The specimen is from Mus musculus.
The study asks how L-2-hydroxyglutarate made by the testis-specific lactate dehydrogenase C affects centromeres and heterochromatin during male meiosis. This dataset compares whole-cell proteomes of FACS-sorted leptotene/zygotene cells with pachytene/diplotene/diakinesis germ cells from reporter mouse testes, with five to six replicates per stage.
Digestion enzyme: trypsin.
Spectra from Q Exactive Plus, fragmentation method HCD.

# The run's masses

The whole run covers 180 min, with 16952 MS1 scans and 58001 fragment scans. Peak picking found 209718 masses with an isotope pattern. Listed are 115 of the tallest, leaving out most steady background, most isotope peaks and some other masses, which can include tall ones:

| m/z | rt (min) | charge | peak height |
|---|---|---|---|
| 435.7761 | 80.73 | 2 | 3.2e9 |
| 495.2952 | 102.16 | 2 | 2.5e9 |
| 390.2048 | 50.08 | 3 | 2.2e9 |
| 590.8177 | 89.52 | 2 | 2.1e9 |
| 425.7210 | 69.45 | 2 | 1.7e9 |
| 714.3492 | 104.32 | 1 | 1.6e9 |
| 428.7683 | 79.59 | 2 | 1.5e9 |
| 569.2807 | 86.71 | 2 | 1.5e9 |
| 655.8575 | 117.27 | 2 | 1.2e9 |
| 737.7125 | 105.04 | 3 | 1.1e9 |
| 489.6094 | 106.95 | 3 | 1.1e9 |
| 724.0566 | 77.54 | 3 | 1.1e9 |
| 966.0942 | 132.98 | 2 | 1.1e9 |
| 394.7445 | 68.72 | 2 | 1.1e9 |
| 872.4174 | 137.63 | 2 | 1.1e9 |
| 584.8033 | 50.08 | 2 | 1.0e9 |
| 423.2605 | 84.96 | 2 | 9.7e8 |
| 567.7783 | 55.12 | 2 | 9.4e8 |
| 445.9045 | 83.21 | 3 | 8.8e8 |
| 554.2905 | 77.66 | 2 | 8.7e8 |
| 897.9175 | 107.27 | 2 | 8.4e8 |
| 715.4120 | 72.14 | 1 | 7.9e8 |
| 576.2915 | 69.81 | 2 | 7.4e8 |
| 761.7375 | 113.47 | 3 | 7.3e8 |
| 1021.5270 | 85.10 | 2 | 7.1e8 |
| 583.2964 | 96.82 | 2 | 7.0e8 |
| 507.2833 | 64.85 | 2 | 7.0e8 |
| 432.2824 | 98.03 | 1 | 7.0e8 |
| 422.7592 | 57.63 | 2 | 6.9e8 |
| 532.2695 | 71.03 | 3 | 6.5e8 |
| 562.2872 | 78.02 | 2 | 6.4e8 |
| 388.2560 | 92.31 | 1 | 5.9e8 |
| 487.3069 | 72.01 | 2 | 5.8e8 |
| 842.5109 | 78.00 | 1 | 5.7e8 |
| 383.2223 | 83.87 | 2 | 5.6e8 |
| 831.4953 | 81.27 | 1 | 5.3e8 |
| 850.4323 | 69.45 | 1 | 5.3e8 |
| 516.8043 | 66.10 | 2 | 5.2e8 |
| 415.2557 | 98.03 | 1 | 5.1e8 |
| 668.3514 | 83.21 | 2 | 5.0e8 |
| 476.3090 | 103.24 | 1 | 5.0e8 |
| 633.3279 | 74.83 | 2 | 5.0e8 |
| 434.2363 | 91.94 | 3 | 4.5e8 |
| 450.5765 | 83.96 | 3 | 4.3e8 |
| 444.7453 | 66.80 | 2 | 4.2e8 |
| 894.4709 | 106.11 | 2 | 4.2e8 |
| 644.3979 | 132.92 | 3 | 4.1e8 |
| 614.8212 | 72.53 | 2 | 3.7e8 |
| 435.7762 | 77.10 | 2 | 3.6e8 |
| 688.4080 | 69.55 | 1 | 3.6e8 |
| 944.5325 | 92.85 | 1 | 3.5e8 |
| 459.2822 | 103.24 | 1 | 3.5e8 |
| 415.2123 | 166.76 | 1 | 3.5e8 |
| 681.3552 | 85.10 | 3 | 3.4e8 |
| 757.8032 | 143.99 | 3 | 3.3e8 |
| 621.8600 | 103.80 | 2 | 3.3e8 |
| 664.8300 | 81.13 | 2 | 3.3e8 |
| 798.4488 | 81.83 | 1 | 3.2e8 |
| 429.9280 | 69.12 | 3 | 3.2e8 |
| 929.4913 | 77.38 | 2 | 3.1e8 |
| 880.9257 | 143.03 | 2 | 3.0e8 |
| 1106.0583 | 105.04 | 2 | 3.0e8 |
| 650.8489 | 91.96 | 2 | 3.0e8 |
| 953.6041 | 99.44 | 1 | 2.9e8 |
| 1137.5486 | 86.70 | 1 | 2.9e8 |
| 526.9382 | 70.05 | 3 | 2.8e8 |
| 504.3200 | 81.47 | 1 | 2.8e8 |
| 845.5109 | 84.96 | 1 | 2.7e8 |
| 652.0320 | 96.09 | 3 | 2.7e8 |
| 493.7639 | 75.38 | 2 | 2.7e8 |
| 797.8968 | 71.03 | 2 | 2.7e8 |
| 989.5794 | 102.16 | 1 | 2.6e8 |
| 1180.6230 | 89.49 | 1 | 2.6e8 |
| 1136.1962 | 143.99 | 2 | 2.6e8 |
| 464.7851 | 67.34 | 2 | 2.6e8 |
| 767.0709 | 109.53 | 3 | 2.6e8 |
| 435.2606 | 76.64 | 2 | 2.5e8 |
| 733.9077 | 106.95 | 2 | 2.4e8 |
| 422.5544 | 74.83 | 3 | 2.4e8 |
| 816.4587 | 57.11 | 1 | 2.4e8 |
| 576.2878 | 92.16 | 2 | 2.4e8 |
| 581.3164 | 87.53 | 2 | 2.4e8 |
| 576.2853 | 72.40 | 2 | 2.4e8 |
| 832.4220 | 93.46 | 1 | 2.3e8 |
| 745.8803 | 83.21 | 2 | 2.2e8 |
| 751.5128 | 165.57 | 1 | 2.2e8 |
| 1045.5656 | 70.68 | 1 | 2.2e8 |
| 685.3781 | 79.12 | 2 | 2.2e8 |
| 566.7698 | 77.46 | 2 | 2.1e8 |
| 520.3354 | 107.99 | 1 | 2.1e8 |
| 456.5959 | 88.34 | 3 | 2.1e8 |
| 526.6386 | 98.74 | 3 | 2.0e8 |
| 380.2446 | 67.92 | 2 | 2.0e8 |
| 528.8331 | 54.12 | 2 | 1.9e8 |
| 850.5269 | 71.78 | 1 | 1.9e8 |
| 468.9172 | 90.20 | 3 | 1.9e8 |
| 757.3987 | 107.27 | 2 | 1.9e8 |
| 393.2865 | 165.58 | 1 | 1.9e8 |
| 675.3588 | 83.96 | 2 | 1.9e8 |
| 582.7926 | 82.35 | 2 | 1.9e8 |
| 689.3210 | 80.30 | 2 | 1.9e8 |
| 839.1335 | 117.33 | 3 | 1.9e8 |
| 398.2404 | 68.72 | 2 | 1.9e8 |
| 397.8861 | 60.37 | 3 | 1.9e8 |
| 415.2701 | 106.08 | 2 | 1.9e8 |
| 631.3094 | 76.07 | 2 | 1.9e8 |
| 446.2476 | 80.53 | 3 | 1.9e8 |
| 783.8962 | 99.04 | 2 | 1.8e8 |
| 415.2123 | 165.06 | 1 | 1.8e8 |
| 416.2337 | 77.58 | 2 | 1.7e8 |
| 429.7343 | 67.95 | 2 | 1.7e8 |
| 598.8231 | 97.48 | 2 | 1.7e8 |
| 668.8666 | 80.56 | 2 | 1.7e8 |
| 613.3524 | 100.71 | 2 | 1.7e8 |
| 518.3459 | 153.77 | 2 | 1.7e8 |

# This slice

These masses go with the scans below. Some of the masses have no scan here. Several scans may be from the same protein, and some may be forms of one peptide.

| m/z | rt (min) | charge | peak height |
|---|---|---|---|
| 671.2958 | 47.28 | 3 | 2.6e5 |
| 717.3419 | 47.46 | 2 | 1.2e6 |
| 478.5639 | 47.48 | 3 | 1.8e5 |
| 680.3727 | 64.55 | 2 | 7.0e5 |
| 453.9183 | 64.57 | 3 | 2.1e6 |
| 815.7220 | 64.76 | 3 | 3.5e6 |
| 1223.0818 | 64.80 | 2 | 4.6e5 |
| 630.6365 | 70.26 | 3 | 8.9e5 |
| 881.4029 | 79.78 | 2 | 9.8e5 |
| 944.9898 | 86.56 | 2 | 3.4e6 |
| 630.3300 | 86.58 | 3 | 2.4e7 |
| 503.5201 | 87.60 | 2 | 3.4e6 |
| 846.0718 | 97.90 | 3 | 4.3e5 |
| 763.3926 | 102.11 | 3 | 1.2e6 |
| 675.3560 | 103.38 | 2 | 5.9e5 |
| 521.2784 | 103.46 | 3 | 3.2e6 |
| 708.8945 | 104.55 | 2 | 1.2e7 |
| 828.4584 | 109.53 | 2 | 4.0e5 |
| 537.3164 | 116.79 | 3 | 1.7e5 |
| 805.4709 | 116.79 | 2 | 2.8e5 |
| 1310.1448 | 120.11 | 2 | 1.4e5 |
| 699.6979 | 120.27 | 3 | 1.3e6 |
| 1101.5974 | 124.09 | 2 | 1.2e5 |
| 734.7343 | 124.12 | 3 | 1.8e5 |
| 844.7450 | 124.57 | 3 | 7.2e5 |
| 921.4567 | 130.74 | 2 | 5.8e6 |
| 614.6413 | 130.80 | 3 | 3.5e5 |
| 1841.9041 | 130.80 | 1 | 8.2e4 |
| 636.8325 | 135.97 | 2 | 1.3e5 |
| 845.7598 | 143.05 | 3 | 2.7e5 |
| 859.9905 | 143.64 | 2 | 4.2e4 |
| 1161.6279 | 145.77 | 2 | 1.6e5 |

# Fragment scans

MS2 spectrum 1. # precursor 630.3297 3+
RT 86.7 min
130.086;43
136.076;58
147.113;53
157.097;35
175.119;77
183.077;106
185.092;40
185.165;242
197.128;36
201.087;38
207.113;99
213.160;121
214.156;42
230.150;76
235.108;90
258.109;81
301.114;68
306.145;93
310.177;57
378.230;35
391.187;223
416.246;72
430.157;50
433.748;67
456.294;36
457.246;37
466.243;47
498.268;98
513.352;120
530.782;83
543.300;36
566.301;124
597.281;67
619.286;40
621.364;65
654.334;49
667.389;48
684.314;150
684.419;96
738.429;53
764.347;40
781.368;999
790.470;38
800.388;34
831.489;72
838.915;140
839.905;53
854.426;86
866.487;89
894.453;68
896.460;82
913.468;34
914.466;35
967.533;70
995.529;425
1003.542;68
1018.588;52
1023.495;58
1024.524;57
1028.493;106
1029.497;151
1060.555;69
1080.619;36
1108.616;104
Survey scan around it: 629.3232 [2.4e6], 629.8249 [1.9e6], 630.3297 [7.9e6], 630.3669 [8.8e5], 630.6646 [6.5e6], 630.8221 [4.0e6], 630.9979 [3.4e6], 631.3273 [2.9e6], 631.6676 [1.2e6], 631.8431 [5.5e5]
Annotated peaks:
* 175.119 = y1 +R
* 466.243 = y3 +YQ
* 597.281 = y4 +M
* 684.314 = y5 +S
* 781.368 = y6 +P
* 391.187 = y6++
* 894.453 = y7 +L
* 1023.495 = y8 +E
* 838.915 = y14++
* 213.160 = b2 +VL
* 456.294 = b4 +SR
* 667.389 = b6 +PN
* 738.429 = b7 +A
* 866.487 = b8 +Q
* 433.748 = b8++
* 995.529 = b9 +E
* 498.268 = b9++
* 1108.616 = b10 +L
* 764.347 = y6-NH3
* 185.165 = a2
* 967.533 = a9
* 1080.619 = a10
* 157.097 = internal PS-CO
* 185.092 = internal PS
* 258.109 = internal QE
* 136.076 = imm Y
Proposed peptides:
- VLSRPNAQELPSMYQR [near certain]
From: Prohibitin-2 (Phb2, O35129)

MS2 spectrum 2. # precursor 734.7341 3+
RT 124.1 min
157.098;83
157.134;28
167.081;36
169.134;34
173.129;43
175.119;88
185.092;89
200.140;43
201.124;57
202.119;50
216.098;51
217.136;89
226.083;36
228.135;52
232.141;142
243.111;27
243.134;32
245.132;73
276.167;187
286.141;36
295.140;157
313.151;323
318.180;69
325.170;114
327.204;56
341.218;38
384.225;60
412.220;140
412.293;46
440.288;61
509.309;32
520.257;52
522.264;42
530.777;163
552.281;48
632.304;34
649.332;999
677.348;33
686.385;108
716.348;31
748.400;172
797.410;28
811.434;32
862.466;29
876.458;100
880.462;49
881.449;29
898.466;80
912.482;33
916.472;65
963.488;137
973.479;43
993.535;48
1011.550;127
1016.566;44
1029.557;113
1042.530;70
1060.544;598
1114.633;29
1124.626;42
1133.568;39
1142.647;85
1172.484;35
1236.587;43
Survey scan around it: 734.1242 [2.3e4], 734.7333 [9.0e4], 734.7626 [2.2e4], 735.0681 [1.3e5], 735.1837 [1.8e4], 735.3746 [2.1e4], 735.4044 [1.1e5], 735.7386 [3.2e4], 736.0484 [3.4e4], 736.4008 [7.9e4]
Annotated peaks:
* 175.119 = y1 +R
* 276.167 = y2 +T
* 552.281 = y4 +FE
* 649.332 = y5 +P
* 325.170 = y5++
* 748.400 = y6 +V
* 876.458 = y7 +Q
* 963.488 = y8 +S
* 1060.544 = y9 +P
* 530.777 = y9++
* 157.098 = b2 +VG
* 327.204 = b4 +LG
* 440.288 = b5 +I
* 916.472 = b10
* 1029.557 = b11 +L
* 1142.647 = b12 +L
* 632.304 = y5-NH3
* 1042.530 = y9-H2O
* 522.264 = y9-NH3++
* 509.309 = b6-H2O
* 811.434 = b9-H2O
* 898.466 = b10-H2O
* 1011.550 = b11-H2O
* 1124.626 = b12-H2O
* 412.293 = a5
* 167.081 = internal PS-H2O
* 173.129 = internal IS-CO
* 185.092 = internal PS
* 200.140 = internal QV-CO
* 201.124 = internal IS
* 216.098 = internal SQ
* 228.135 = internal QV
* 295.140 = internal PSQ-H2O
* 313.151 = internal PSQ
* 341.218 = internal GLGI
* 412.220 = internal PSQV
Proposed peptides:
- VGLGISQSSSLLPSQVPFETR [near certain]
From: Phosphatidylinositol-3,5-bisphosphate 3-phosphatase MTMR3 (Mtmr3, Q8K296)

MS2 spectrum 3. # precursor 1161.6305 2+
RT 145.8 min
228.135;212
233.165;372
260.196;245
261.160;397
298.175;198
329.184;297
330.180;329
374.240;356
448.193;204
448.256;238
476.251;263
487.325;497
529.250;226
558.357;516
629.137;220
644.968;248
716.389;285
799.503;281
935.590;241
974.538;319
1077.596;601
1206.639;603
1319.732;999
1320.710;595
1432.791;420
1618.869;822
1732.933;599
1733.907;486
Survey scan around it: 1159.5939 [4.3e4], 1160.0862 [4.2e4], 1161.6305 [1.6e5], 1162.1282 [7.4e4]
Annotated peaks:
* 260.196 = y2 +IK
* 374.240 = y3 +N
* 487.325 = y4 +L
* 558.357 = y5 +A
* 799.503 = y7 +LQ
* 1077.596 = y9 +YD
* 1206.639 = y10 +E
* 1319.732 = y11 +L
* 1432.791 = y12 +I
* 1618.869 = y14 +GE
* 261.160 = b2 +LF
* 476.251 = b5 +SAG
* 330.180 = b3-H2O
* 233.165 = a2
* 448.256 = a5
* 228.135 = internal LN
* 329.184 = internal SAGL
Proposed peptides:
- LFSAGLNGEILEYDLQALNIK with an M+1 precursor [very likely]
- LFSAGLN(+0.98)GEILEYDLQALNIK [long shot]
From: U3 small nucleolar RNA-associated protein 4 homolog (Utp4, Q8R2N2)

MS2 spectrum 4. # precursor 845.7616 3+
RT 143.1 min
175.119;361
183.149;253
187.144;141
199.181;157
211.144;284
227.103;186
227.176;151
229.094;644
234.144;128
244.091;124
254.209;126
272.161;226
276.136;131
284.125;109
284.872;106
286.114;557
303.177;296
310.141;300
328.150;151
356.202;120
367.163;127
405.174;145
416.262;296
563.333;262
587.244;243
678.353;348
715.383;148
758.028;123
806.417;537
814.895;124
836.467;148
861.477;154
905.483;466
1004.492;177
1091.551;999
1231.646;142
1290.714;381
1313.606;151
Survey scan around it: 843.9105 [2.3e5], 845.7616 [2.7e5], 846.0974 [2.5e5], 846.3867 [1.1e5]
Annotated peaks:
* 175.119 = y1 +R
* 303.177 = y2 +Q
* 416.262 = y3 +L
* 563.333 = y4 +F
* 678.353 = y5 +D
* 806.417 = y6 +Q
* 905.483 = y7 +V
* 1091.551 = y9 +GE
* 272.161 = b3 +TGI
* 1004.492 = b10
* 814.895 = y15-NH3++
* 199.181 = internal IL-CO
* 227.103 = internal PE
* 227.176 = internal IL
* 244.091 = internal QD
* 284.125 = internal GPE
* 310.141 = internal PET-H2O
* 328.150 = internal PET
Proposed peptides:
- TGILM(+15.99)LNMGGPETLGEVQDFLQR [toss-up]
- TGILMLNM(+15.99)GGPETLGEVQDFLQR [toss-up]
From: Ferrochelatase, mitochondrial (Fech, P22315)

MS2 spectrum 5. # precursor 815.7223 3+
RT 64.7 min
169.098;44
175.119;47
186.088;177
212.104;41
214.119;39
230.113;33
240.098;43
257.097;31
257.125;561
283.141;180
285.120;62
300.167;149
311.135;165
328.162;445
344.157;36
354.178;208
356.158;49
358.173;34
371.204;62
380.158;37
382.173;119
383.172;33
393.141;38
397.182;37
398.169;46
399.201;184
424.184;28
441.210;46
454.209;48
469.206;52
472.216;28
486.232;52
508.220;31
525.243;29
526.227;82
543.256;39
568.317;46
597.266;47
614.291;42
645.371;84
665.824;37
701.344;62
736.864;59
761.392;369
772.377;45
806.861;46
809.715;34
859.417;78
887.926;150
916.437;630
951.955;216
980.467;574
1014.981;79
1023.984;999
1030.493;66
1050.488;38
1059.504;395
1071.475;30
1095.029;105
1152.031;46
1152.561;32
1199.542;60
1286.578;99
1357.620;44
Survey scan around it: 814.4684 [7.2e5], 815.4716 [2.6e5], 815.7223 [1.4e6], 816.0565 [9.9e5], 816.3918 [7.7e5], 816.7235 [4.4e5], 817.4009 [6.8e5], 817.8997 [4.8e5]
Annotated peaks:
* 175.119 = y1 +R
* 761.392 = y9
* 1030.493 = y12 +PGD
* 665.824 = y15++ +GSR
* 701.344 = y16++ +A
* 736.864 = y17++ +A
* 772.377 = y18++ +A
* 859.417 = y20++ +SS
* 887.926 = y21++ +G
* 916.437 = y22++ +G
* 951.955 = y23++ +A
* 980.467 = y24++ +G
* 1023.984 = y25++ +S
* 1059.504 = y26++ +A
* 1095.029 = y27++ +A
* 257.125 = b3 +AAN
* 328.162 = b4 +A
* 399.201 = b5 +A
* 486.232 = b6 +S
* 543.256 = b7 +G
* 614.291 = b8 +A
* 1014.981 = y25-H2O++
* 1050.488 = y26-H2O++
* 240.098 = b3-NH3
* 311.135 = b4-NH3
* 382.173 = b5-NH3
* 469.206 = b6-NH3
* 525.243 = b7-H2O
* 526.227 = b7-NH3
* 597.266 = b8-NH3
* 300.167 = a4
* 371.204 = a5
* 809.715 = parent-H2O+++
* 186.088 = internal AN
* 212.104 = internal AAS-H2O
* 214.119 = internal AAA
* 230.113 = internal AAS
* 344.157 = internal NAAS
Proposed peptides:
- AANAASGAGGSSAAAGSRPGDGGSLGSGAR [near certain]
From: Protein CDV3 (Cdv3, Q4VAA2)

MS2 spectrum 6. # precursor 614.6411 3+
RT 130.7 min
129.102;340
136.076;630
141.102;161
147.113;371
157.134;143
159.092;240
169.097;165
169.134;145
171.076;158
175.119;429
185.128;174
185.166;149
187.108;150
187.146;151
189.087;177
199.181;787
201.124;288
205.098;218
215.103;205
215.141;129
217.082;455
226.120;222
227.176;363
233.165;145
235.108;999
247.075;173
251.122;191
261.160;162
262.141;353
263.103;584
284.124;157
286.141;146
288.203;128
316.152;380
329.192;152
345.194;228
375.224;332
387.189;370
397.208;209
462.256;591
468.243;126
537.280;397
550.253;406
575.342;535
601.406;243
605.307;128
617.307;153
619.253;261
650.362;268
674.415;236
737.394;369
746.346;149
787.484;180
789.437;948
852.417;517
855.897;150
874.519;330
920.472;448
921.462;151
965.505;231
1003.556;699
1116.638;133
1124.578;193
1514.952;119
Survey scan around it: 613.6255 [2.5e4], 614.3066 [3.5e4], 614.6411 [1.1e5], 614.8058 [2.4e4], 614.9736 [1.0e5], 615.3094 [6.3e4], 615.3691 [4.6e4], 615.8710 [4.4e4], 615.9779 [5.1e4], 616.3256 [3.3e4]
Annotated peaks:
* 147.113 = y1 +K
* 262.141 = y2 +D
* 375.224 = y3 +I
* 462.256 = y4 +S
* 575.342 = y5 +I
* 674.415 = y6 +V
* 789.437 = y7 +D
* 920.472 = y8 +M
* 1124.578 = y10 +GF
* 217.082 = b2 +TD
* 316.152 = b3 +V
* 387.189 = b4 +A
* 550.253 = b5 +Y
* 129.102 = y1-H2O
* 329.192 = y6-NH3++
* 189.087 = a2
* 921.462 = parent++
* 226.120 = internal PAG
* 286.141 = internal DVA
* 619.253 = internal PAGFMD
* 136.076 = imm Y
Proposed peptides:
- TDVAYPAGFMDVISIDK [near certain]
From: 40S ribosomal protein S4 (Rps4l, Q3V1Z5)
Likely also present: DFLDSLGFSAR/2 at m/z 614.31, with y1 175.119, b2 263.103, y5 537.280, y6 650.362, y7 737.394, y9 965.505

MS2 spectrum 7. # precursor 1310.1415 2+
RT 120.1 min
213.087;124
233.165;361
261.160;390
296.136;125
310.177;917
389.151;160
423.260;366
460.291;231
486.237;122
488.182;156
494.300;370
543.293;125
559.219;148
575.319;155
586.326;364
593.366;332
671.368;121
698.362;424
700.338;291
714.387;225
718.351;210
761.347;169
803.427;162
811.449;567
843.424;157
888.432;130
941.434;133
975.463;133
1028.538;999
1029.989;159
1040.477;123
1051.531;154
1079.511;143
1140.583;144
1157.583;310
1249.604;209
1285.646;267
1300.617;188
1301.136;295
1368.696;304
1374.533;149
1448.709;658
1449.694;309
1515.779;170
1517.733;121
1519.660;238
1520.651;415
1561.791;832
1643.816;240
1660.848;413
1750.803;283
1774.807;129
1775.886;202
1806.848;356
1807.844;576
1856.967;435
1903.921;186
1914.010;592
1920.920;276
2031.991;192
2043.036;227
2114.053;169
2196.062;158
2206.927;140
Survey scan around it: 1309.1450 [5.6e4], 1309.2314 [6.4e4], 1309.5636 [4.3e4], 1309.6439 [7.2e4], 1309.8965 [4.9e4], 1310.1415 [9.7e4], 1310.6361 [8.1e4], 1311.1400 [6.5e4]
Annotated peaks:
* 460.291 = y4
* 575.319 = y5 +D
* 803.427 = y7 +LD
* 1028.538 = y9 +PQ
* 1157.583 = y10 +E
* 1285.646 = y11 +Q
* 1448.709 = y12 +Y
* 1561.791 = y13 +L
* 1660.848 = y14 +V
* 1856.967 = y16 +PV
* 1914.010 = y17 +G
* 2043.036 = y18 +E
* 2114.053 = y19 +A
* 1643.816 = y14-NH3
* 488.182 = b5-H2O
* 559.219 = b6-H2O
* 1040.477 = b11-H2O
* 1301.136 = parent-H2O++
Proposed peptides:
- ESSMAAEGPVVLYQEPQLDDATLR [near certain]
From: Phosphatidylinositol-3,5-bisphosphate 3-phosphatase MTMR3 (Mtmr3, Q8K296)

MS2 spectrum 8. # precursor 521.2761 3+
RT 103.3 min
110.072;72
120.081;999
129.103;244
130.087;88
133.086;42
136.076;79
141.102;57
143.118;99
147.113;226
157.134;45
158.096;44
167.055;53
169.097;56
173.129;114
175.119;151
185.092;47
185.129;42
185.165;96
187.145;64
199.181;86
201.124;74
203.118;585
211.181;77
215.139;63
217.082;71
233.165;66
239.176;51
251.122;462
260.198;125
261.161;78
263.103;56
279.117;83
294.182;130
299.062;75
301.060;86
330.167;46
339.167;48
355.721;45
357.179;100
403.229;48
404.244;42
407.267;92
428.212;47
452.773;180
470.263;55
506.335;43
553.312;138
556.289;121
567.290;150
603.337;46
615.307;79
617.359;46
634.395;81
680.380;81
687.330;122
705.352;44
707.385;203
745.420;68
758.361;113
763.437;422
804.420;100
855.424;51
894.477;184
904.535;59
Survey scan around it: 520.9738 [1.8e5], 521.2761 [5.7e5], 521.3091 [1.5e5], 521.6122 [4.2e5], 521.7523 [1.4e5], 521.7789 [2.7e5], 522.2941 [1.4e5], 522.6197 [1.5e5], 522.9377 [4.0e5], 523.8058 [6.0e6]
Annotated peaks:
* 175.119 = y1 +R
* 556.289 = y4 +SFF
* 687.330 = y5 +M
* 758.361 = y6 +A
* 855.424 = y7 +P
* 428.212 = y7++
* 185.129 = b2 +AL
* 553.312 = b5 +RPD
* 707.385 = b7 +PG
* 158.096 = y1-NH3
* 157.134 = a2
* 120.081 = imm F
Proposed peptides:
- ALRPDPGPAMSFFR [very likely]
From: A-kinase anchor protein 10, mitochondrial (Akap10, O88845)

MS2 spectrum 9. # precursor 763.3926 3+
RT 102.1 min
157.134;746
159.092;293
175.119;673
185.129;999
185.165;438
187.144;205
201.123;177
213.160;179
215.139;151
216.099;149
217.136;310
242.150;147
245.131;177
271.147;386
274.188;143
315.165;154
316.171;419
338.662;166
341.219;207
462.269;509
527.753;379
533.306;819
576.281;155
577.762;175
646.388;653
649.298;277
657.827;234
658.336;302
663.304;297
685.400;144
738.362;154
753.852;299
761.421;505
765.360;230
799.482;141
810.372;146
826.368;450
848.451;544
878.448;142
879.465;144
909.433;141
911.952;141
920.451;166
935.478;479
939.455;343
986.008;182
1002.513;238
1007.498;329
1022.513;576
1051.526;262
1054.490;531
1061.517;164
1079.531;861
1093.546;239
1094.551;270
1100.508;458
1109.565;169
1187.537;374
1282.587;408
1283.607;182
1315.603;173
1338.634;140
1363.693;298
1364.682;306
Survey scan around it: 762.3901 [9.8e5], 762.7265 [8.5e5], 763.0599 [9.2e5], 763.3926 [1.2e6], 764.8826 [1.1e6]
Annotated peaks: -
Proposed peptides: unidentified

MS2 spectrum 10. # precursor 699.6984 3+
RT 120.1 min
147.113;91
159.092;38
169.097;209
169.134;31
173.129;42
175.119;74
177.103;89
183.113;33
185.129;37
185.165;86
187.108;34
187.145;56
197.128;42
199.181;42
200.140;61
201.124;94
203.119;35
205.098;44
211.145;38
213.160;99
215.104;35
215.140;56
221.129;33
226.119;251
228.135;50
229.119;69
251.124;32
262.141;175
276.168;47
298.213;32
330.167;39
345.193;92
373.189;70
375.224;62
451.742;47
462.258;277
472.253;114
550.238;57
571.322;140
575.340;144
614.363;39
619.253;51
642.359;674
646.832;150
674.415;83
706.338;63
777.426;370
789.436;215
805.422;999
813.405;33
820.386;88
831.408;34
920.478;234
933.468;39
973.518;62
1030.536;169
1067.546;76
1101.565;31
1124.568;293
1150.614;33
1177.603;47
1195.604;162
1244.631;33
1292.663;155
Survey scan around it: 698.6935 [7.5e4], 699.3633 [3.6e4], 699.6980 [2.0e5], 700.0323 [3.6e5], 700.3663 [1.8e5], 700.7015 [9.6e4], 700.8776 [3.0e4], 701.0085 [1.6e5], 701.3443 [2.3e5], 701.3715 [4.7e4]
Against scan 6, the neutral mass is about 255.17 Da heavier. Shared peaks include that scan's y2, y3, y4, y5, y6, y7, y8 and y10. Shifted by that mass: that scan's b2 to 472.253 (b4 here), b3 to 571.322 (b5 here), b4 to 642.359 (b6 here), b5 to 805.422 (b7 here).
Annotated peaks:
* 147.113 = y1 +K
* 262.141 = y2 +D
* 375.224 = y3 +I
* 462.258 = y4 +S
* 575.340 = y5 +I
* 674.415 = y6 +V
* 789.436 = y7 +D
* 920.478 = y8 +M
* 1067.546 = y9 +F
* 1124.568 = y10 +G
* 1195.604 = y11 +A
* 1292.663 = y12 +P
* 646.832 = y12++
* 472.253 = b4
* 571.322 = b5 +V
* 642.359 = b6 +A
* 805.422 = b7 +Y
* 451.742 = b8++ +P
* 973.518 = b9 +A
* 1030.536 = b10 +G
* 1177.603 = b11 +F
* 614.363 = a6
* 777.426 = a7
* 169.097 = internal PA
* 173.129 = internal IS-CO
* 177.103 = internal GF-CO
* 183.113 = internal IS-H2O
* 185.165 = internal VI-CO
* 187.108 = internal DV-CO
* 201.124 = internal IS
* 205.098 = internal GF
* 213.160 = internal VI
* 215.104 = internal DV
* 226.119 = internal PAG
* 229.119 = internal ID
* 373.189 = internal PAGF
* 619.253 = internal PAGFMD
Proposed peptides:
- VRTDVAYPAGFMDVISIDK [near certain]
From: 40S ribosomal protein S4 (Rps4l, Q3V1Z5)

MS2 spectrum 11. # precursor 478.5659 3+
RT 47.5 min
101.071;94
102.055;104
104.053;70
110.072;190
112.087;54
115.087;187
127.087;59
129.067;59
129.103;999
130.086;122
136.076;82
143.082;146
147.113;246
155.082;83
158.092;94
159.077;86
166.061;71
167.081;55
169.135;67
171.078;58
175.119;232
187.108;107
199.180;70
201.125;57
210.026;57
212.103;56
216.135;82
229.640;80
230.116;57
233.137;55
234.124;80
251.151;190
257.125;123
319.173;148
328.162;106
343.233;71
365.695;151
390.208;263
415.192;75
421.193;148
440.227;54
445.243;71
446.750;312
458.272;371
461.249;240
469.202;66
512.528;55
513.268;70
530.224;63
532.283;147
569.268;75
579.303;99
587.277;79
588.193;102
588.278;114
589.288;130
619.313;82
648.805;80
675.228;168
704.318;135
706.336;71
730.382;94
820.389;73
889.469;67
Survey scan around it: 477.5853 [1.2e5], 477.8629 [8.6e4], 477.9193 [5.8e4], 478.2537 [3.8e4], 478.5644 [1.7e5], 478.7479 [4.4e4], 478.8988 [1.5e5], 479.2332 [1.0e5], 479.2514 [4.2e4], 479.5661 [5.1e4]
Relative to scan 5, the neutral mass is about 1011.47 Da lighter. The peaks in common include scan 5's b3, b4 and y1. Shifted by that mass, divided by the ion's charge: that scan's y27++ to 589.288 (y15++ here).
Annotated peaks:
* 175.119 = y1 +R
* 319.173 = y3 +GS
* 390.208 = y4 +A
* 461.249 = y5 +A
* 532.283 = y6 +A
* 619.313 = y7 +S
* 820.389 = y10 +GGS
* 589.288 = y15++
* 143.082 = b2 +AA
* 257.125 = b3 +N
* 328.162 = b4 +A
* 158.092 = y1-NH3
* 469.202 = b6-NH3
* 115.087 = a2
* 212.103 = internal AAS-H2O
* 230.116 = internal AAS
* 112.087 = imm R-NH3
Proposed peptides:
- AANAASGAGGSSAAAGSR [near certain]
From: Protein CDV3 (Cdv3, Q4VAA2)

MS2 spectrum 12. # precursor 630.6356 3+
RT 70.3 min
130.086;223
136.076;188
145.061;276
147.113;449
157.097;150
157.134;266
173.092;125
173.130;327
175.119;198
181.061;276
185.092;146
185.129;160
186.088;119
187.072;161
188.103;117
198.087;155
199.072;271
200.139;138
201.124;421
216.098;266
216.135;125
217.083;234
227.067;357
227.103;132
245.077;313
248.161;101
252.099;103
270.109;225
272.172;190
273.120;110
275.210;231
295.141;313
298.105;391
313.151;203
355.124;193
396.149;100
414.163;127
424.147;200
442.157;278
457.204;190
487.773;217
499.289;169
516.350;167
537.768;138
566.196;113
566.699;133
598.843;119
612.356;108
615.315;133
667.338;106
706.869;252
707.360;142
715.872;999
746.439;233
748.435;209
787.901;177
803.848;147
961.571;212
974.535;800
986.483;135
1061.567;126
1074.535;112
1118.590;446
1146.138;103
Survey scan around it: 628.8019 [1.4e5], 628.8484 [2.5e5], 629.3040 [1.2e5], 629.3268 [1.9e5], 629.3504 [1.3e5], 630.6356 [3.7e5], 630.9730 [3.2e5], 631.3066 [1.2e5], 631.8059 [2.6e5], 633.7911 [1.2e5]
Annotated peaks:
* 147.113 = y1 +K
* 275.210 = y2 +K
* 516.350 = y4 +QL
* 748.435 = y6 +TM
* 974.535 = y8 +PE
* 487.773 = y8++
* 1061.567 = y9 +S
* 1118.590 = y10 +G
* 667.338 = y12++ +SQ
* 715.872 = y13++ +P
* 787.901 = y15++ +GS
* 245.077 = b2 +ED
* 130.086 = y1-NH3
* 615.315 = y11-NH3++
* 706.869 = y13-H2O++
* 707.360 = y13-NH3++
* 227.067 = b2-H2O
* 298.105 = b3-H2O
* 355.124 = b4-H2O
* 442.157 = b5-H2O
* 217.083 = a2
* 145.061 = internal GS
* 157.097 = internal SP-CO
* 185.092 = internal SP
* 186.088 = internal QG
* 187.072 = internal DA
* 188.103 = internal SQ-CO
* 198.087 = internal SQ-H2O
* 216.098 = internal SQ
* 227.103 = internal PE
* 273.120 = internal SQG
* 295.141 = internal PSQ-H2O
* 313.151 = internal PSQ
* 457.204 = internal PSQGS
Proposed peptides:
- EDAGSPSQGSPETMQLKK [near certain]
From: Y+L amino acid transporter 2 (Slc7a6, Q8BGK6)

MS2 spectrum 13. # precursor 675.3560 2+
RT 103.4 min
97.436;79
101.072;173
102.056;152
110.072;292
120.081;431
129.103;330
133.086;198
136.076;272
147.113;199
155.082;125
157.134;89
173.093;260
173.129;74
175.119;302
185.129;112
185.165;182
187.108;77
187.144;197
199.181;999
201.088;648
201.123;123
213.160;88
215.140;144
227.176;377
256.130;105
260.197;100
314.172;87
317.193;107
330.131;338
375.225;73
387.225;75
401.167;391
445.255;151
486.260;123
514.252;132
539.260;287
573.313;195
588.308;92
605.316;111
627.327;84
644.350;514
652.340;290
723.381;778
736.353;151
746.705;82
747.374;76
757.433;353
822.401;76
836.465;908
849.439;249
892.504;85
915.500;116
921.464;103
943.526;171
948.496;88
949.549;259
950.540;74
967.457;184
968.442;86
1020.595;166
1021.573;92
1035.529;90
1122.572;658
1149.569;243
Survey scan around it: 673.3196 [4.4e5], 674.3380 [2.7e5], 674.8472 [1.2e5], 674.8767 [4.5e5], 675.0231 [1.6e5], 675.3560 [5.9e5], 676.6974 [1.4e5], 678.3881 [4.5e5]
Annotated peaks:
* 175.119 = y1 +R
* 539.260 = y4 +SNY
* 652.340 = y5 +L
* 723.381 = y6 +A
* 836.465 = y7 +I
* 949.549 = y8 +I
* 1020.595 = y9 +A
* 201.088 = b2 +AE
* 330.131 = b3 +E
* 401.167 = b4 +A
* 514.252 = b5 +I
* 173.093 = a2
* 486.260 = a5
* 314.172 = internal EAI
* 102.056 = imm E
* 136.076 = imm Y
Proposed peptides:
- AEEAIIALSNYR [very likely]
From: Phosphatidylinositol-3,5-bisphosphate 3-phosphatase MTMR3 (Mtmr3, Q8K296)
Likely also present: GTLSDEHAGVISVLAQQAAR/3 at m/z 675.03, with y3 317.193, y4 445.255, y5 573.313, y6 644.350, y7 757.433, b10 967.457

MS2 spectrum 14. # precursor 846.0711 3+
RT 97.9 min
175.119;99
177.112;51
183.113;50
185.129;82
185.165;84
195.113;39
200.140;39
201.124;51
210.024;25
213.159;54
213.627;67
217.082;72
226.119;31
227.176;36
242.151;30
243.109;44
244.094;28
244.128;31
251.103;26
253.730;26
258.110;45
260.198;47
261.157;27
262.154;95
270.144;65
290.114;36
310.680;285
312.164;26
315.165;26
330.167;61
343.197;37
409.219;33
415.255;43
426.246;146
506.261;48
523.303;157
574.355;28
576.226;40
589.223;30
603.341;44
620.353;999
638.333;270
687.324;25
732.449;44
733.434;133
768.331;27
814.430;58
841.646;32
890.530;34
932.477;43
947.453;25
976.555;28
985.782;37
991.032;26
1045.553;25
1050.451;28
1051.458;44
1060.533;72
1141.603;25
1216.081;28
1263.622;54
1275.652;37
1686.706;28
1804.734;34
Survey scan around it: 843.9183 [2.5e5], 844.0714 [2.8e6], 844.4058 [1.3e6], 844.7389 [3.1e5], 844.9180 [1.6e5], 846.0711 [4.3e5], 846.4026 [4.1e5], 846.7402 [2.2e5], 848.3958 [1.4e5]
Annotated peaks:
* 175.119 = y1 +R
* 426.246 = y4 +PPG
* 213.627 = y4++
* 523.303 = y5 +P
* 262.154 = y5++
* 620.353 = y6 +P
* 310.680 = y6++
* 733.434 = y7 +I
* 976.555 = y10 +SGV
* 185.129 = b2 +LA
* 343.197 = b4 +AS
* 506.261 = b5 +Y
* 312.164 = y3-NH3
* 409.219 = y4-NH3
* 185.165 = internal VI-CO
* 195.113 = internal PP
* 213.159 = internal VI
* 217.082 = internal SE
* 226.119 = internal SGV-H2O
* 243.109 = internal NQ
* 244.094 = internal EN
* 244.128 = internal SGV
* 251.103 = internal SY
Proposed peptides:
- LAASYSSDSENQGSYSGVIPPPPGR [very likely]
From: RalBP1-associated Eps domain-containing protein 1 (Reps1, O54916)

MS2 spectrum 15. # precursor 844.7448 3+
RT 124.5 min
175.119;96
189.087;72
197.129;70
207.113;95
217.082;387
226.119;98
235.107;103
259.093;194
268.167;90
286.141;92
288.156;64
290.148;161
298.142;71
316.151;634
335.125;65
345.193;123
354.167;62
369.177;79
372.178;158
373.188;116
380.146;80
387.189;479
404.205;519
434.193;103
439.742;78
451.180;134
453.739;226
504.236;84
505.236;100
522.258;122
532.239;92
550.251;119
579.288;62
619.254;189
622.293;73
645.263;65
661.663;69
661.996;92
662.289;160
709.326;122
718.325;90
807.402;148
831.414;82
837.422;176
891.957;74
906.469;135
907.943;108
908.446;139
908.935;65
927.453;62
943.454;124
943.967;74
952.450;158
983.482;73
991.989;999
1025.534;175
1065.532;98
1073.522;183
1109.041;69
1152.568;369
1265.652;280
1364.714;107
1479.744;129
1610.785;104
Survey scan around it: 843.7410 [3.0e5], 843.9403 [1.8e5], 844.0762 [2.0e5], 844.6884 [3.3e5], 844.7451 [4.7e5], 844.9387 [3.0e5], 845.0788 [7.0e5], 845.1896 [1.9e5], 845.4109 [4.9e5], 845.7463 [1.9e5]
Relative to scan 6, this peptide measures about 690.31 Da heavier. Shared peaks include that scan's b2, b3, b4 and b5. Moved by the same mass: scan 6's y1 to 837.422 (y7 here), y2 to 952.450 (y8 here), y3 to 1065.532 (y9 here), y4 to 1152.568 (y10 here), y5 to 1265.652 (y11 here).
Annotated peaks:
* 175.119 = y1 +R
* 622.293 = y5
* 709.326 = y6 +S
* 837.422 = y7 +K
* 952.450 = y8 +D
* 1065.532 = y9 +I
* 1152.568 = y10 +S
* 1265.652 = y11 +I
* 1364.714 = y12 +V
* 1479.744 = y13 +D
* 1610.785 = y14 +M
* 907.943 = y16++ +GF
* 943.454 = y17++ +A
* 991.989 = y18++ +P
* 1073.522 = y19++ +Y
* 1109.041 = y20++ +A
* 217.082 = b2 +TD
* 316.151 = b3 +V
* 387.189 = b4 +A
* 550.251 = b5 +Y
* 983.482 = y18-NH3++
* 298.142 = b3-H2O
* 369.177 = b4-H2O
* 532.239 = b5-H2O
* 189.087 = a2
* 288.156 = a3
* 522.258 = a5
* 207.113 = internal AY-CO
* 226.119 = internal PAG
* 235.107 = internal AY
* 286.141 = internal DVA
* 373.188 = internal PAGF
* 619.254 = internal PAGFMD
* 908.446 = y16++ isotope
Proposed peptides:
- TDVAYPAGFMDVISIDKSGENFR [near certain]
From: 40S ribosomal protein S4 (Rps4l, Q3V1Z5)

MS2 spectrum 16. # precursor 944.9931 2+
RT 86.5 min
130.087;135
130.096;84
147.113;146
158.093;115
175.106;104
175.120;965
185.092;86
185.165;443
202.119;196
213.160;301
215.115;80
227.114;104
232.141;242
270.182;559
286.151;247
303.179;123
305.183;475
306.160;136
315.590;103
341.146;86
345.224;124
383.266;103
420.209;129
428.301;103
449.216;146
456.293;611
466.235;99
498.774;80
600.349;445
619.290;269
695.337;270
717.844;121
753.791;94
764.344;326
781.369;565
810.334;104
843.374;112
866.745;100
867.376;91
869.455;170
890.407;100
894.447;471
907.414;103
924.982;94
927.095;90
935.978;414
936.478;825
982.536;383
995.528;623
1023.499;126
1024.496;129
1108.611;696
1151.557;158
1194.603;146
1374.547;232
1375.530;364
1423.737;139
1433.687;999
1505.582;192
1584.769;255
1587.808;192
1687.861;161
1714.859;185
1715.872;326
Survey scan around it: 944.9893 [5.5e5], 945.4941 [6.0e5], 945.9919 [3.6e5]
Same neutral mass as scan 1, at another charge and at about the same time. Recurring here: scan 1's b2, b4, b9, b10, y1, y6, y7 and y8.
Annotated peaks:
* 175.120 = y1 +R
* 303.179 = y2 +Q
* 781.369 = y6
* 894.447 = y7 +L
* 1023.499 = y8 +E
* 1151.557 = y9 +Q
* 1433.687 = y12 +PNA
* 213.160 = b2 +VL
* 456.293 = b4 +SR
* 995.528 = b9
* 1108.611 = b10 +L
* 1423.737 = b13 +PSM
* 1714.859 = b15 +YQ
* 158.093 = y1-NH3
* 286.151 = y2-NH3
* 449.216 = y3-NH3
* 764.344 = y6-NH3
* 185.165 = a2
* 428.301 = a4
* 935.978 = parent-H2O++
* 936.478 = parent-NH3++
* 185.092 = internal PS
* 1024.496 = y8 isotope
* 1715.872 = b15 isotope
Proposed peptides:
- VLSRPNAQELPSMYQR [near certain]
From: Prohibitin-2 (Phb2, O35129)

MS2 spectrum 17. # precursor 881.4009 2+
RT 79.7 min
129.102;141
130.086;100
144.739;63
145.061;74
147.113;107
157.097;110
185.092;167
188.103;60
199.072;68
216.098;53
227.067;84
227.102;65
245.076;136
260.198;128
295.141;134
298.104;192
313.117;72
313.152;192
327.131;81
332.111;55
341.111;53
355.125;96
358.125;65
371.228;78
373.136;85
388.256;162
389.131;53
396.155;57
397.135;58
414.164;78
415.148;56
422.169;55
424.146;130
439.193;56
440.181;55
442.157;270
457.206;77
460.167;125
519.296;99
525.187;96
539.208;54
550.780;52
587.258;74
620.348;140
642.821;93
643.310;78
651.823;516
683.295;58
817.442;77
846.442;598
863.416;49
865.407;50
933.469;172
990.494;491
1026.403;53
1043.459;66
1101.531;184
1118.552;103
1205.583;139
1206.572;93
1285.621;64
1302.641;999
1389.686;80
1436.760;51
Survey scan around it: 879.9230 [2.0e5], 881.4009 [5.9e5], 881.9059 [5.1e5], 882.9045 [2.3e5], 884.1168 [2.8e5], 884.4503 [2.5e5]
Relative to scan 12, the neutral mass is about 128.10 Da lighter. Shared peaks include that scan's b2 and y1. Shifted by that mass: that scan's y4 to 388.256 (y3 here), y6 to 620.348 (y5 here), y8 to 846.442 (y7 here), y9 to 933.469 (y8 here), y10 to 990.494 (y9 here).
Annotated peaks:
* 147.113 = y1 +K
* 260.198 = y2 +L
* 388.256 = y3 +Q
* 519.296 = y4 +M
* 620.348 = y5 +T
* 846.442 = y7 +PE
* 933.469 = y8 +S
* 990.494 = y9 +G
* 1118.552 = y10 +Q
* 1205.583 = y11 +S
* 1302.641 = y12 +P
* 651.823 = y12++
* 245.076 = b2 +ED
* 373.136 = b4 +AG
* 460.167 = b5 +S
* 129.102 = y1-H2O
* 130.086 = y1-NH3
* 371.228 = y3-NH3
* 1101.531 = y10-NH3
* 550.780 = y10-H2O++
* 1285.621 = y12-NH3
* 642.821 = y12-H2O++
* 643.310 = y12-NH3++
* 227.067 = b2-H2O
* 298.104 = b3-H2O
* 355.125 = b4-H2O
* 442.157 = b5-H2O
* 539.208 = b6-H2O
* 145.061 = internal GS
* 157.097 = internal SP-CO
* 185.092 = internal SP
* 188.103 = internal SQ-CO
* 216.098 = internal SQ
* 227.102 = internal PE
* 295.141 = internal PSQ-H2O
* 313.152 = internal PSQ
* 457.206 = internal PSQGS
Proposed peptides:
- EDAGSPSQGSPETMQLK [very likely]
From: Y+L amino acid transporter 2 (Slc7a6, Q8BGK6)

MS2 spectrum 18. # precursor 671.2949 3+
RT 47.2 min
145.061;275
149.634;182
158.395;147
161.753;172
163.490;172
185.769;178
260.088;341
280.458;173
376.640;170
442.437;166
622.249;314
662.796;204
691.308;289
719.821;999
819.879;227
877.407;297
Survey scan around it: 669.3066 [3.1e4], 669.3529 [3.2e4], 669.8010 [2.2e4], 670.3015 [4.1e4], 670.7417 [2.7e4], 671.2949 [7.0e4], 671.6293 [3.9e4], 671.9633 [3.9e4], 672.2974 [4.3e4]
Annotated peaks:
* 691.308 = y16++
* 719.821 = y17++ +G
* 819.879 = y19++ +SL
* 145.061 = b2 +SG
* 260.088 = b3 +D
Proposed peptides:
- SGDGGSLGSGSRSGDGGSSGSGAR [toss-up]
From: Protein CDV3 (Cdv3, Q4VAA2), if the peptide is right

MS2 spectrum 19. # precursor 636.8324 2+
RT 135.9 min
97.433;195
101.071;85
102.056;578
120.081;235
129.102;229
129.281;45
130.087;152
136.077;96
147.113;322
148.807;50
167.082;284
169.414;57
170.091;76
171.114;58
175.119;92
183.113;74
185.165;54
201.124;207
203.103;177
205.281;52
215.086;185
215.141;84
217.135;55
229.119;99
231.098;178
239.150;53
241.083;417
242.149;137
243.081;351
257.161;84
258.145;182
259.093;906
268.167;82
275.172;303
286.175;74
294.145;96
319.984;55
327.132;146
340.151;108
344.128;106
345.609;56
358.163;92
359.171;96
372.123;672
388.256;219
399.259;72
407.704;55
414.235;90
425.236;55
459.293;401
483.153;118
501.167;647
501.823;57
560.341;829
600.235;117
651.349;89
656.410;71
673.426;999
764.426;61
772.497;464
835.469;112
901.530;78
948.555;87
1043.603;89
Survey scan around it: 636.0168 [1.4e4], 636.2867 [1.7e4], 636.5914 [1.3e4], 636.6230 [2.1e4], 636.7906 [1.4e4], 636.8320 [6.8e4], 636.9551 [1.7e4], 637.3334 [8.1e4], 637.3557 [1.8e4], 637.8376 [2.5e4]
Annotated peaks:
* 147.113 = y1 +K
* 275.172 = y2 +Q
* 388.256 = y3 +L
* 459.293 = y4 +A
* 560.341 = y5 +T
* 673.426 = y6 +L
* 772.497 = y7 +V
* 901.530 = y8 +E
* 243.081 = b2 +(-17.03)-QM
* 372.123 = b3 +E
* 501.167 = b4 +E
* 600.235 = b5 +V
* 129.102 = y1-H2O
* 130.087 = y1-NH3
* 257.161 = y2-H2O
* 258.145 = y2-NH3
* 483.153 = b4-H2O
* 215.086 = a2
* 344.128 = a3
* 201.124 = internal EV-CO
* 215.141 = internal LT
* 229.119 = internal EV
* 231.098 = internal EE-CO
* 241.083 = internal EE-H2O
* 242.149 = internal LQ
* 259.093 = internal EE
* 268.167 = internal LTA-H2O
* 286.175 = internal LTA
* 340.151 = internal EEV-H2O
* 358.163 = internal EEV
* 399.259 = internal LTAL
* 414.235 = internal TALQ
* 101.071 = imm Q
* 102.056 = imm E
Proposed peptides:
- (-17.03)-QMEEVLTALQK [near certain]
From: Protein Mis18-alpha (Mis18a, Q9CZJ6)

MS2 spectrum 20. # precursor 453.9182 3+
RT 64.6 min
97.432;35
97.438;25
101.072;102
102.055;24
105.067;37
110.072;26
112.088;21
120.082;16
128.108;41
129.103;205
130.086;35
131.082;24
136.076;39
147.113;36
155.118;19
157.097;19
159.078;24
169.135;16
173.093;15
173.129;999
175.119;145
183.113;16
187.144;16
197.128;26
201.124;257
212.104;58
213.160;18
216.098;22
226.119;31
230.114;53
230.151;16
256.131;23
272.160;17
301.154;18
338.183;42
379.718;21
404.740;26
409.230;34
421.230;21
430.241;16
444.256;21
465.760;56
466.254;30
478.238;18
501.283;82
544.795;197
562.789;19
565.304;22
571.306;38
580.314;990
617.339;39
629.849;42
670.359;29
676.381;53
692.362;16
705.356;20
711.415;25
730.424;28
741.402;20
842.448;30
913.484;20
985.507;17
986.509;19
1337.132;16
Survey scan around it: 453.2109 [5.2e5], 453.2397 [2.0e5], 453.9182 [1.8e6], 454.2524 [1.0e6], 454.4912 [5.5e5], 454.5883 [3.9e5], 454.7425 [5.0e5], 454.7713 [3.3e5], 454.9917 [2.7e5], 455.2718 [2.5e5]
Annotated peaks:
* 175.119 = y1 +R
* 379.718 = y6++
* 430.241 = y7++ +T
* 465.760 = y8++ +A
* 501.283 = y9++ +A
* 544.795 = y10++ +S
* 580.314 = y11++ +A
* 629.849 = y12++ +V
* 201.124 = b2 +TV
* 272.160 = b3 +A
* 670.359 = y5-NH3
* 741.402 = y6-NH3
* 842.448 = y7-NH3
* 913.484 = y8-NH3
* 571.306 = y11-H2O++
* 183.113 = b2-H2O
* 173.129 = a2
* 131.082 = internal AS-CO
* 159.078 = internal AS
* 173.093 = internal AT
* 212.104 = internal ASA-H2O
* 230.114 = internal ASA
* 301.154 = internal ASAA
* 102.055 = imm E
* 112.088 = imm R-NH3
Proposed peptides:
- TVASAATANEIRR [near certain]
From: RalBP1-associated Eps domain-containing protein 1 (Reps1, O54916)

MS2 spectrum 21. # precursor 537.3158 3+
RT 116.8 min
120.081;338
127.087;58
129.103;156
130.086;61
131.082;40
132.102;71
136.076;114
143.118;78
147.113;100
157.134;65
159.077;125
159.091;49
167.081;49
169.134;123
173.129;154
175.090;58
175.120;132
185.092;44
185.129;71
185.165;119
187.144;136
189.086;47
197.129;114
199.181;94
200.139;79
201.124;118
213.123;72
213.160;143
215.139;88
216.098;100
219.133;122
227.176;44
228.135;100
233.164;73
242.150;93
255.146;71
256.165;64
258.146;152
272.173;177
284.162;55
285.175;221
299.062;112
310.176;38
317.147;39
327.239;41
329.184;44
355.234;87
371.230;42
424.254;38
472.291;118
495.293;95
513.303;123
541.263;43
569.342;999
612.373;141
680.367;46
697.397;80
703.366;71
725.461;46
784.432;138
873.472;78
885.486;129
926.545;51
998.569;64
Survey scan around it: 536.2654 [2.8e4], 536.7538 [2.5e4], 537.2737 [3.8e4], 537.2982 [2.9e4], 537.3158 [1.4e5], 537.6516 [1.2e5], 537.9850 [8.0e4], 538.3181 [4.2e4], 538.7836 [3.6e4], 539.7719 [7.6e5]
Annotated peaks:
* 175.120 = y1 +R
* 272.173 = y2 +P
* 472.291 = y4 +SI
* 569.342 = y5 +P
* 285.175 = y5++
* 697.397 = y6 +Q
* 784.432 = y7 +S
* 885.486 = y8 +T
* 998.569 = y9 +L
* 159.077 = b2 +TG
* 258.146 = b3 +V
* 371.230 = b4 +L
* 513.303 = b6 +AA
* 612.373 = b7 +V
* 725.461 = b8 +L
* 255.146 = y2-NH3
* 228.135 = y4-NH3++
* 680.367 = y6-NH3
* 424.254 = b5-H2O
* 495.293 = b6-H2O
* 131.082 = a2
* 157.134 = internal LA-CO
* 167.081 = internal PS-H2O
* 173.129 = internal SI-CO
* 185.092 = internal PS
* 185.129 = internal LA
* 185.165 = internal VL-CO
* 187.144 = internal LT-CO
* 189.086 = internal TS
* 197.129 = internal LT-H2O
* 201.124 = internal SI
* 213.160 = internal VL
* 215.139 = internal LT
* 216.098 = internal SQ
* 242.150 = internal AAV
* 256.165 = internal LAA
* 317.147 = internal TSQ
* 355.234 = internal VLAA
Proposed peptides:
- TGVLAAVLTSQPSIPR [near certain]
From: RalBP1-associated Eps domain-containing protein 1 (Reps1, O54916)

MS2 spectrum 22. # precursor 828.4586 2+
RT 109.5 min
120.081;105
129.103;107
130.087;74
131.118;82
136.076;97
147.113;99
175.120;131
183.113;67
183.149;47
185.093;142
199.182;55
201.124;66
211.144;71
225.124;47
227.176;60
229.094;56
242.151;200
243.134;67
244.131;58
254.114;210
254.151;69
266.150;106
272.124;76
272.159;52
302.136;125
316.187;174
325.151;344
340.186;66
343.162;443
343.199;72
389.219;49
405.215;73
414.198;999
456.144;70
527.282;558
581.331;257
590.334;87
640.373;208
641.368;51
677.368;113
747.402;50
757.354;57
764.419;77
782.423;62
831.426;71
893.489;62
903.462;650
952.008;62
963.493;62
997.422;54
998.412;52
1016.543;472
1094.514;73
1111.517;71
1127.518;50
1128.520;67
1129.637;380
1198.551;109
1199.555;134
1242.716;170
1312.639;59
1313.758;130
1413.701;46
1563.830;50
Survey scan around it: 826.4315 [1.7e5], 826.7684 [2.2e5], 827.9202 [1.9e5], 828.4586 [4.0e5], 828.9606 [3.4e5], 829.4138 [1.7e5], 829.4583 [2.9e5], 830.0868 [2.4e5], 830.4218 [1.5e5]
Annotated peaks:
* 147.113 = y1 +K
* 590.334 = y5
* 677.368 = y6 +S
* 903.462 = y8 +PE
* 1016.543 = y9 +L
* 1129.637 = y10 +I
* 1242.716 = y11 +L
* 1313.758 = y12 +A
* 185.093 = b2 +(+42.01)-AA
* 272.124 = b3 +S
* 343.162 = b4 +A
* 414.198 = b5 +A
* 527.282 = b6 +L
* 640.373 = b7 +I
* 129.103 = y1-H2O
* 130.087 = y1-NH3
* 389.219 = y3-NH3
* 254.114 = b3-H2O
* 325.151 = b4-H2O
* 244.131 = a3
* 183.149 = internal LP-CO
* 199.182 = internal LI-CO
* 211.144 = internal LP
* 227.176 = internal LI
* 340.186 = internal LPE
* 343.199 = internal SAAL
Proposed peptides:
- (+42.01)-AASAALILPESPSMKK [near certain]
From: COMM domain-containing protein 10 (Commd10, Q8JZY2)

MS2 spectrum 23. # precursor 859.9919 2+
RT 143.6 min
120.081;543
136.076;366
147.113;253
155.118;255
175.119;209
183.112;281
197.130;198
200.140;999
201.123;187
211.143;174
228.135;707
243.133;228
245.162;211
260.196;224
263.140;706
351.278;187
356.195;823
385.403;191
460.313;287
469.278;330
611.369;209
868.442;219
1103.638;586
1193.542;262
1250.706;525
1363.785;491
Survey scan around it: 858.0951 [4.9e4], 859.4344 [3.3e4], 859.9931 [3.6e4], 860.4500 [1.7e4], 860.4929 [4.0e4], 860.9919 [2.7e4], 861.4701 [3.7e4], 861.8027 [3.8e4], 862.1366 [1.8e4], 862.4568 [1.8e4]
Annotated peaks:
* 147.113 = y1 +K
* 260.196 = y2 +L
* 460.313 = y4 +SI
* 1103.638 = y10
* 1250.706 = y11 +F
* 1363.785 = y12 +L
* 228.135 = b2 +NI
* 356.195 = b3 +Q
* 469.278 = b4 +L
* 200.140 = a2
* 183.112 = internal IS-H2O
* 201.123 = internal IS
* 120.081 = imm F
Proposed peptides:
- NIQLFNTSDLISILK [near certain]
From: FAST kinase domain-containing protein 5, mitochondrial (Fastkd5, Q7TMV3)

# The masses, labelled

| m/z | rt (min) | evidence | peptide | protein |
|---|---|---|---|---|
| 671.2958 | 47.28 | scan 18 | SGDGGSLGSGSRSGDGGSSGSGAR (uncertain) | Cdv3, if the peptide is right |
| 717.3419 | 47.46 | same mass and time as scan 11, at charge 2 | AANAASGAGGSSAAAGSR | Cdv3 |
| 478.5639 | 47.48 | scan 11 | AANAASGAGGSSAAAGSR | Cdv3 |
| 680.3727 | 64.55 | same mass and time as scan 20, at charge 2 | TVASAATANEIRR | Reps1 |
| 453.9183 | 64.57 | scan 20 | TVASAATANEIRR | Reps1 |
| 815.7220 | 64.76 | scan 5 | AANAASGAGGSSAAAGSRPGDGGSLGSGAR | Cdv3 |
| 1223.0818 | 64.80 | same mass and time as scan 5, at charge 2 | AANAASGAGGSSAAAGSRPGDGGSLGSGAR | Cdv3 |
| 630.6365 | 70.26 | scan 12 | EDAGSPSQGSPETMQLKK | Slc7a6 |
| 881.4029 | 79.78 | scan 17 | EDAGSPSQGSPETMQLK | Slc7a6 |
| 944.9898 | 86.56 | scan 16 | VLSRPNAQELPSMYQR | Phb2 |
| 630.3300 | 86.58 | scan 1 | VLSRPNAQELPSMYQR | Phb2 |
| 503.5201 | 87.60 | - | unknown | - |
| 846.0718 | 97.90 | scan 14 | LAASYSSDSENQGSYSGVIPPPPGR | Reps1 |
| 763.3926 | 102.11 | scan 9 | unknown | - |
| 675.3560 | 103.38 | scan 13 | AEEAIIALSNYR | Mtmr3 |
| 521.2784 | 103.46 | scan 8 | ALRPDPGPAMSFFR | Akap10 |
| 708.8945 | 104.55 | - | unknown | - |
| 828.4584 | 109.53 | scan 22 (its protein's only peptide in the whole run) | (+42.01)-AASAALILPESPSMKK | Commd10 (rests on one peptide) |
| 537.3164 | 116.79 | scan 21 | TGVLAAVLTSQPSIPR | Reps1 |
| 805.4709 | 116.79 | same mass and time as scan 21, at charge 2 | TGVLAAVLTSQPSIPR | Reps1 |
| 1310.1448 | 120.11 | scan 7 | ESSMAAEGPVVLYQEPQLDDATLR | Mtmr3 |
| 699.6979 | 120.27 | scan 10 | VRTDVAYPAGFMDVISIDK | Rps4l |
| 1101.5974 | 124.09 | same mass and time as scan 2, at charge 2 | VGLGISQSSSLLPSQVPFETR | Mtmr3 |
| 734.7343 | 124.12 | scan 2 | VGLGISQSSSLLPSQVPFETR | Mtmr3 |
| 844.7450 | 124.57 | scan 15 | TDVAYPAGFMDVISIDKSGENFR | Rps4l |
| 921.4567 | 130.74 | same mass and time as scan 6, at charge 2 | TDVAYPAGFMDVISIDK | Rps4l |
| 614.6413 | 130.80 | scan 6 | TDVAYPAGFMDVISIDK | Rps4l |
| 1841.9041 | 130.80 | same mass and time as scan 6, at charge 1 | TDVAYPAGFMDVISIDK | Rps4l |
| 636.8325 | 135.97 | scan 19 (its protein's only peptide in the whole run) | (-17.03)-QMEEVLTALQK | Mis18a (rests on one peptide) |
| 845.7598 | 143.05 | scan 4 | TGILM(+15.99)LNMGGPETLGEVQDFLQR (site uncertain) | Fech |
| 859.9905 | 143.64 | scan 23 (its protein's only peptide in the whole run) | NIQLFNTSDLISILK | Fastkd5 (rests on one peptide) |
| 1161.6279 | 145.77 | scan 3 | LFSAGLNGEILEYDLQALNIK with an M+1 precursor | Utp4 |

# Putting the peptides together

- Scans 2, 7 and 13: 3 peptides of Phosphatidylinositol-3,5-bisphosphate 3-phosphatase MTMR3 (Mtmr3, Q8K296). These scans cover residues 48-59, 726-749 and 816-836 of its 1196 residues.
- Scans 5 and 11: 2 peptides of Protein CDV3 (Cdv3, Q4VAA2). These scans cover residues 28-57 of its 281 residues. Scan 18 may belong here too.
- Scans 6, 10 and 15: 3 peptides of 40S ribosomal protein S4 (Rps4l, Q3V1Z5). These scans cover residues 76-100 of its 262 residues.
- Scans 12 and 17: 2 peptides of Y+L amino acid transporter 2 (Slc7a6, Q8BGK6). These scans cover residues 26-43 of its 515 residues.
- Scans 14, 20 and 21: 3 peptides of RalBP1-associated Eps domain-containing protein 1 (Reps1, O54916). These scans cover residues 112-136, 258-270 and 723-738 of its 795 residues.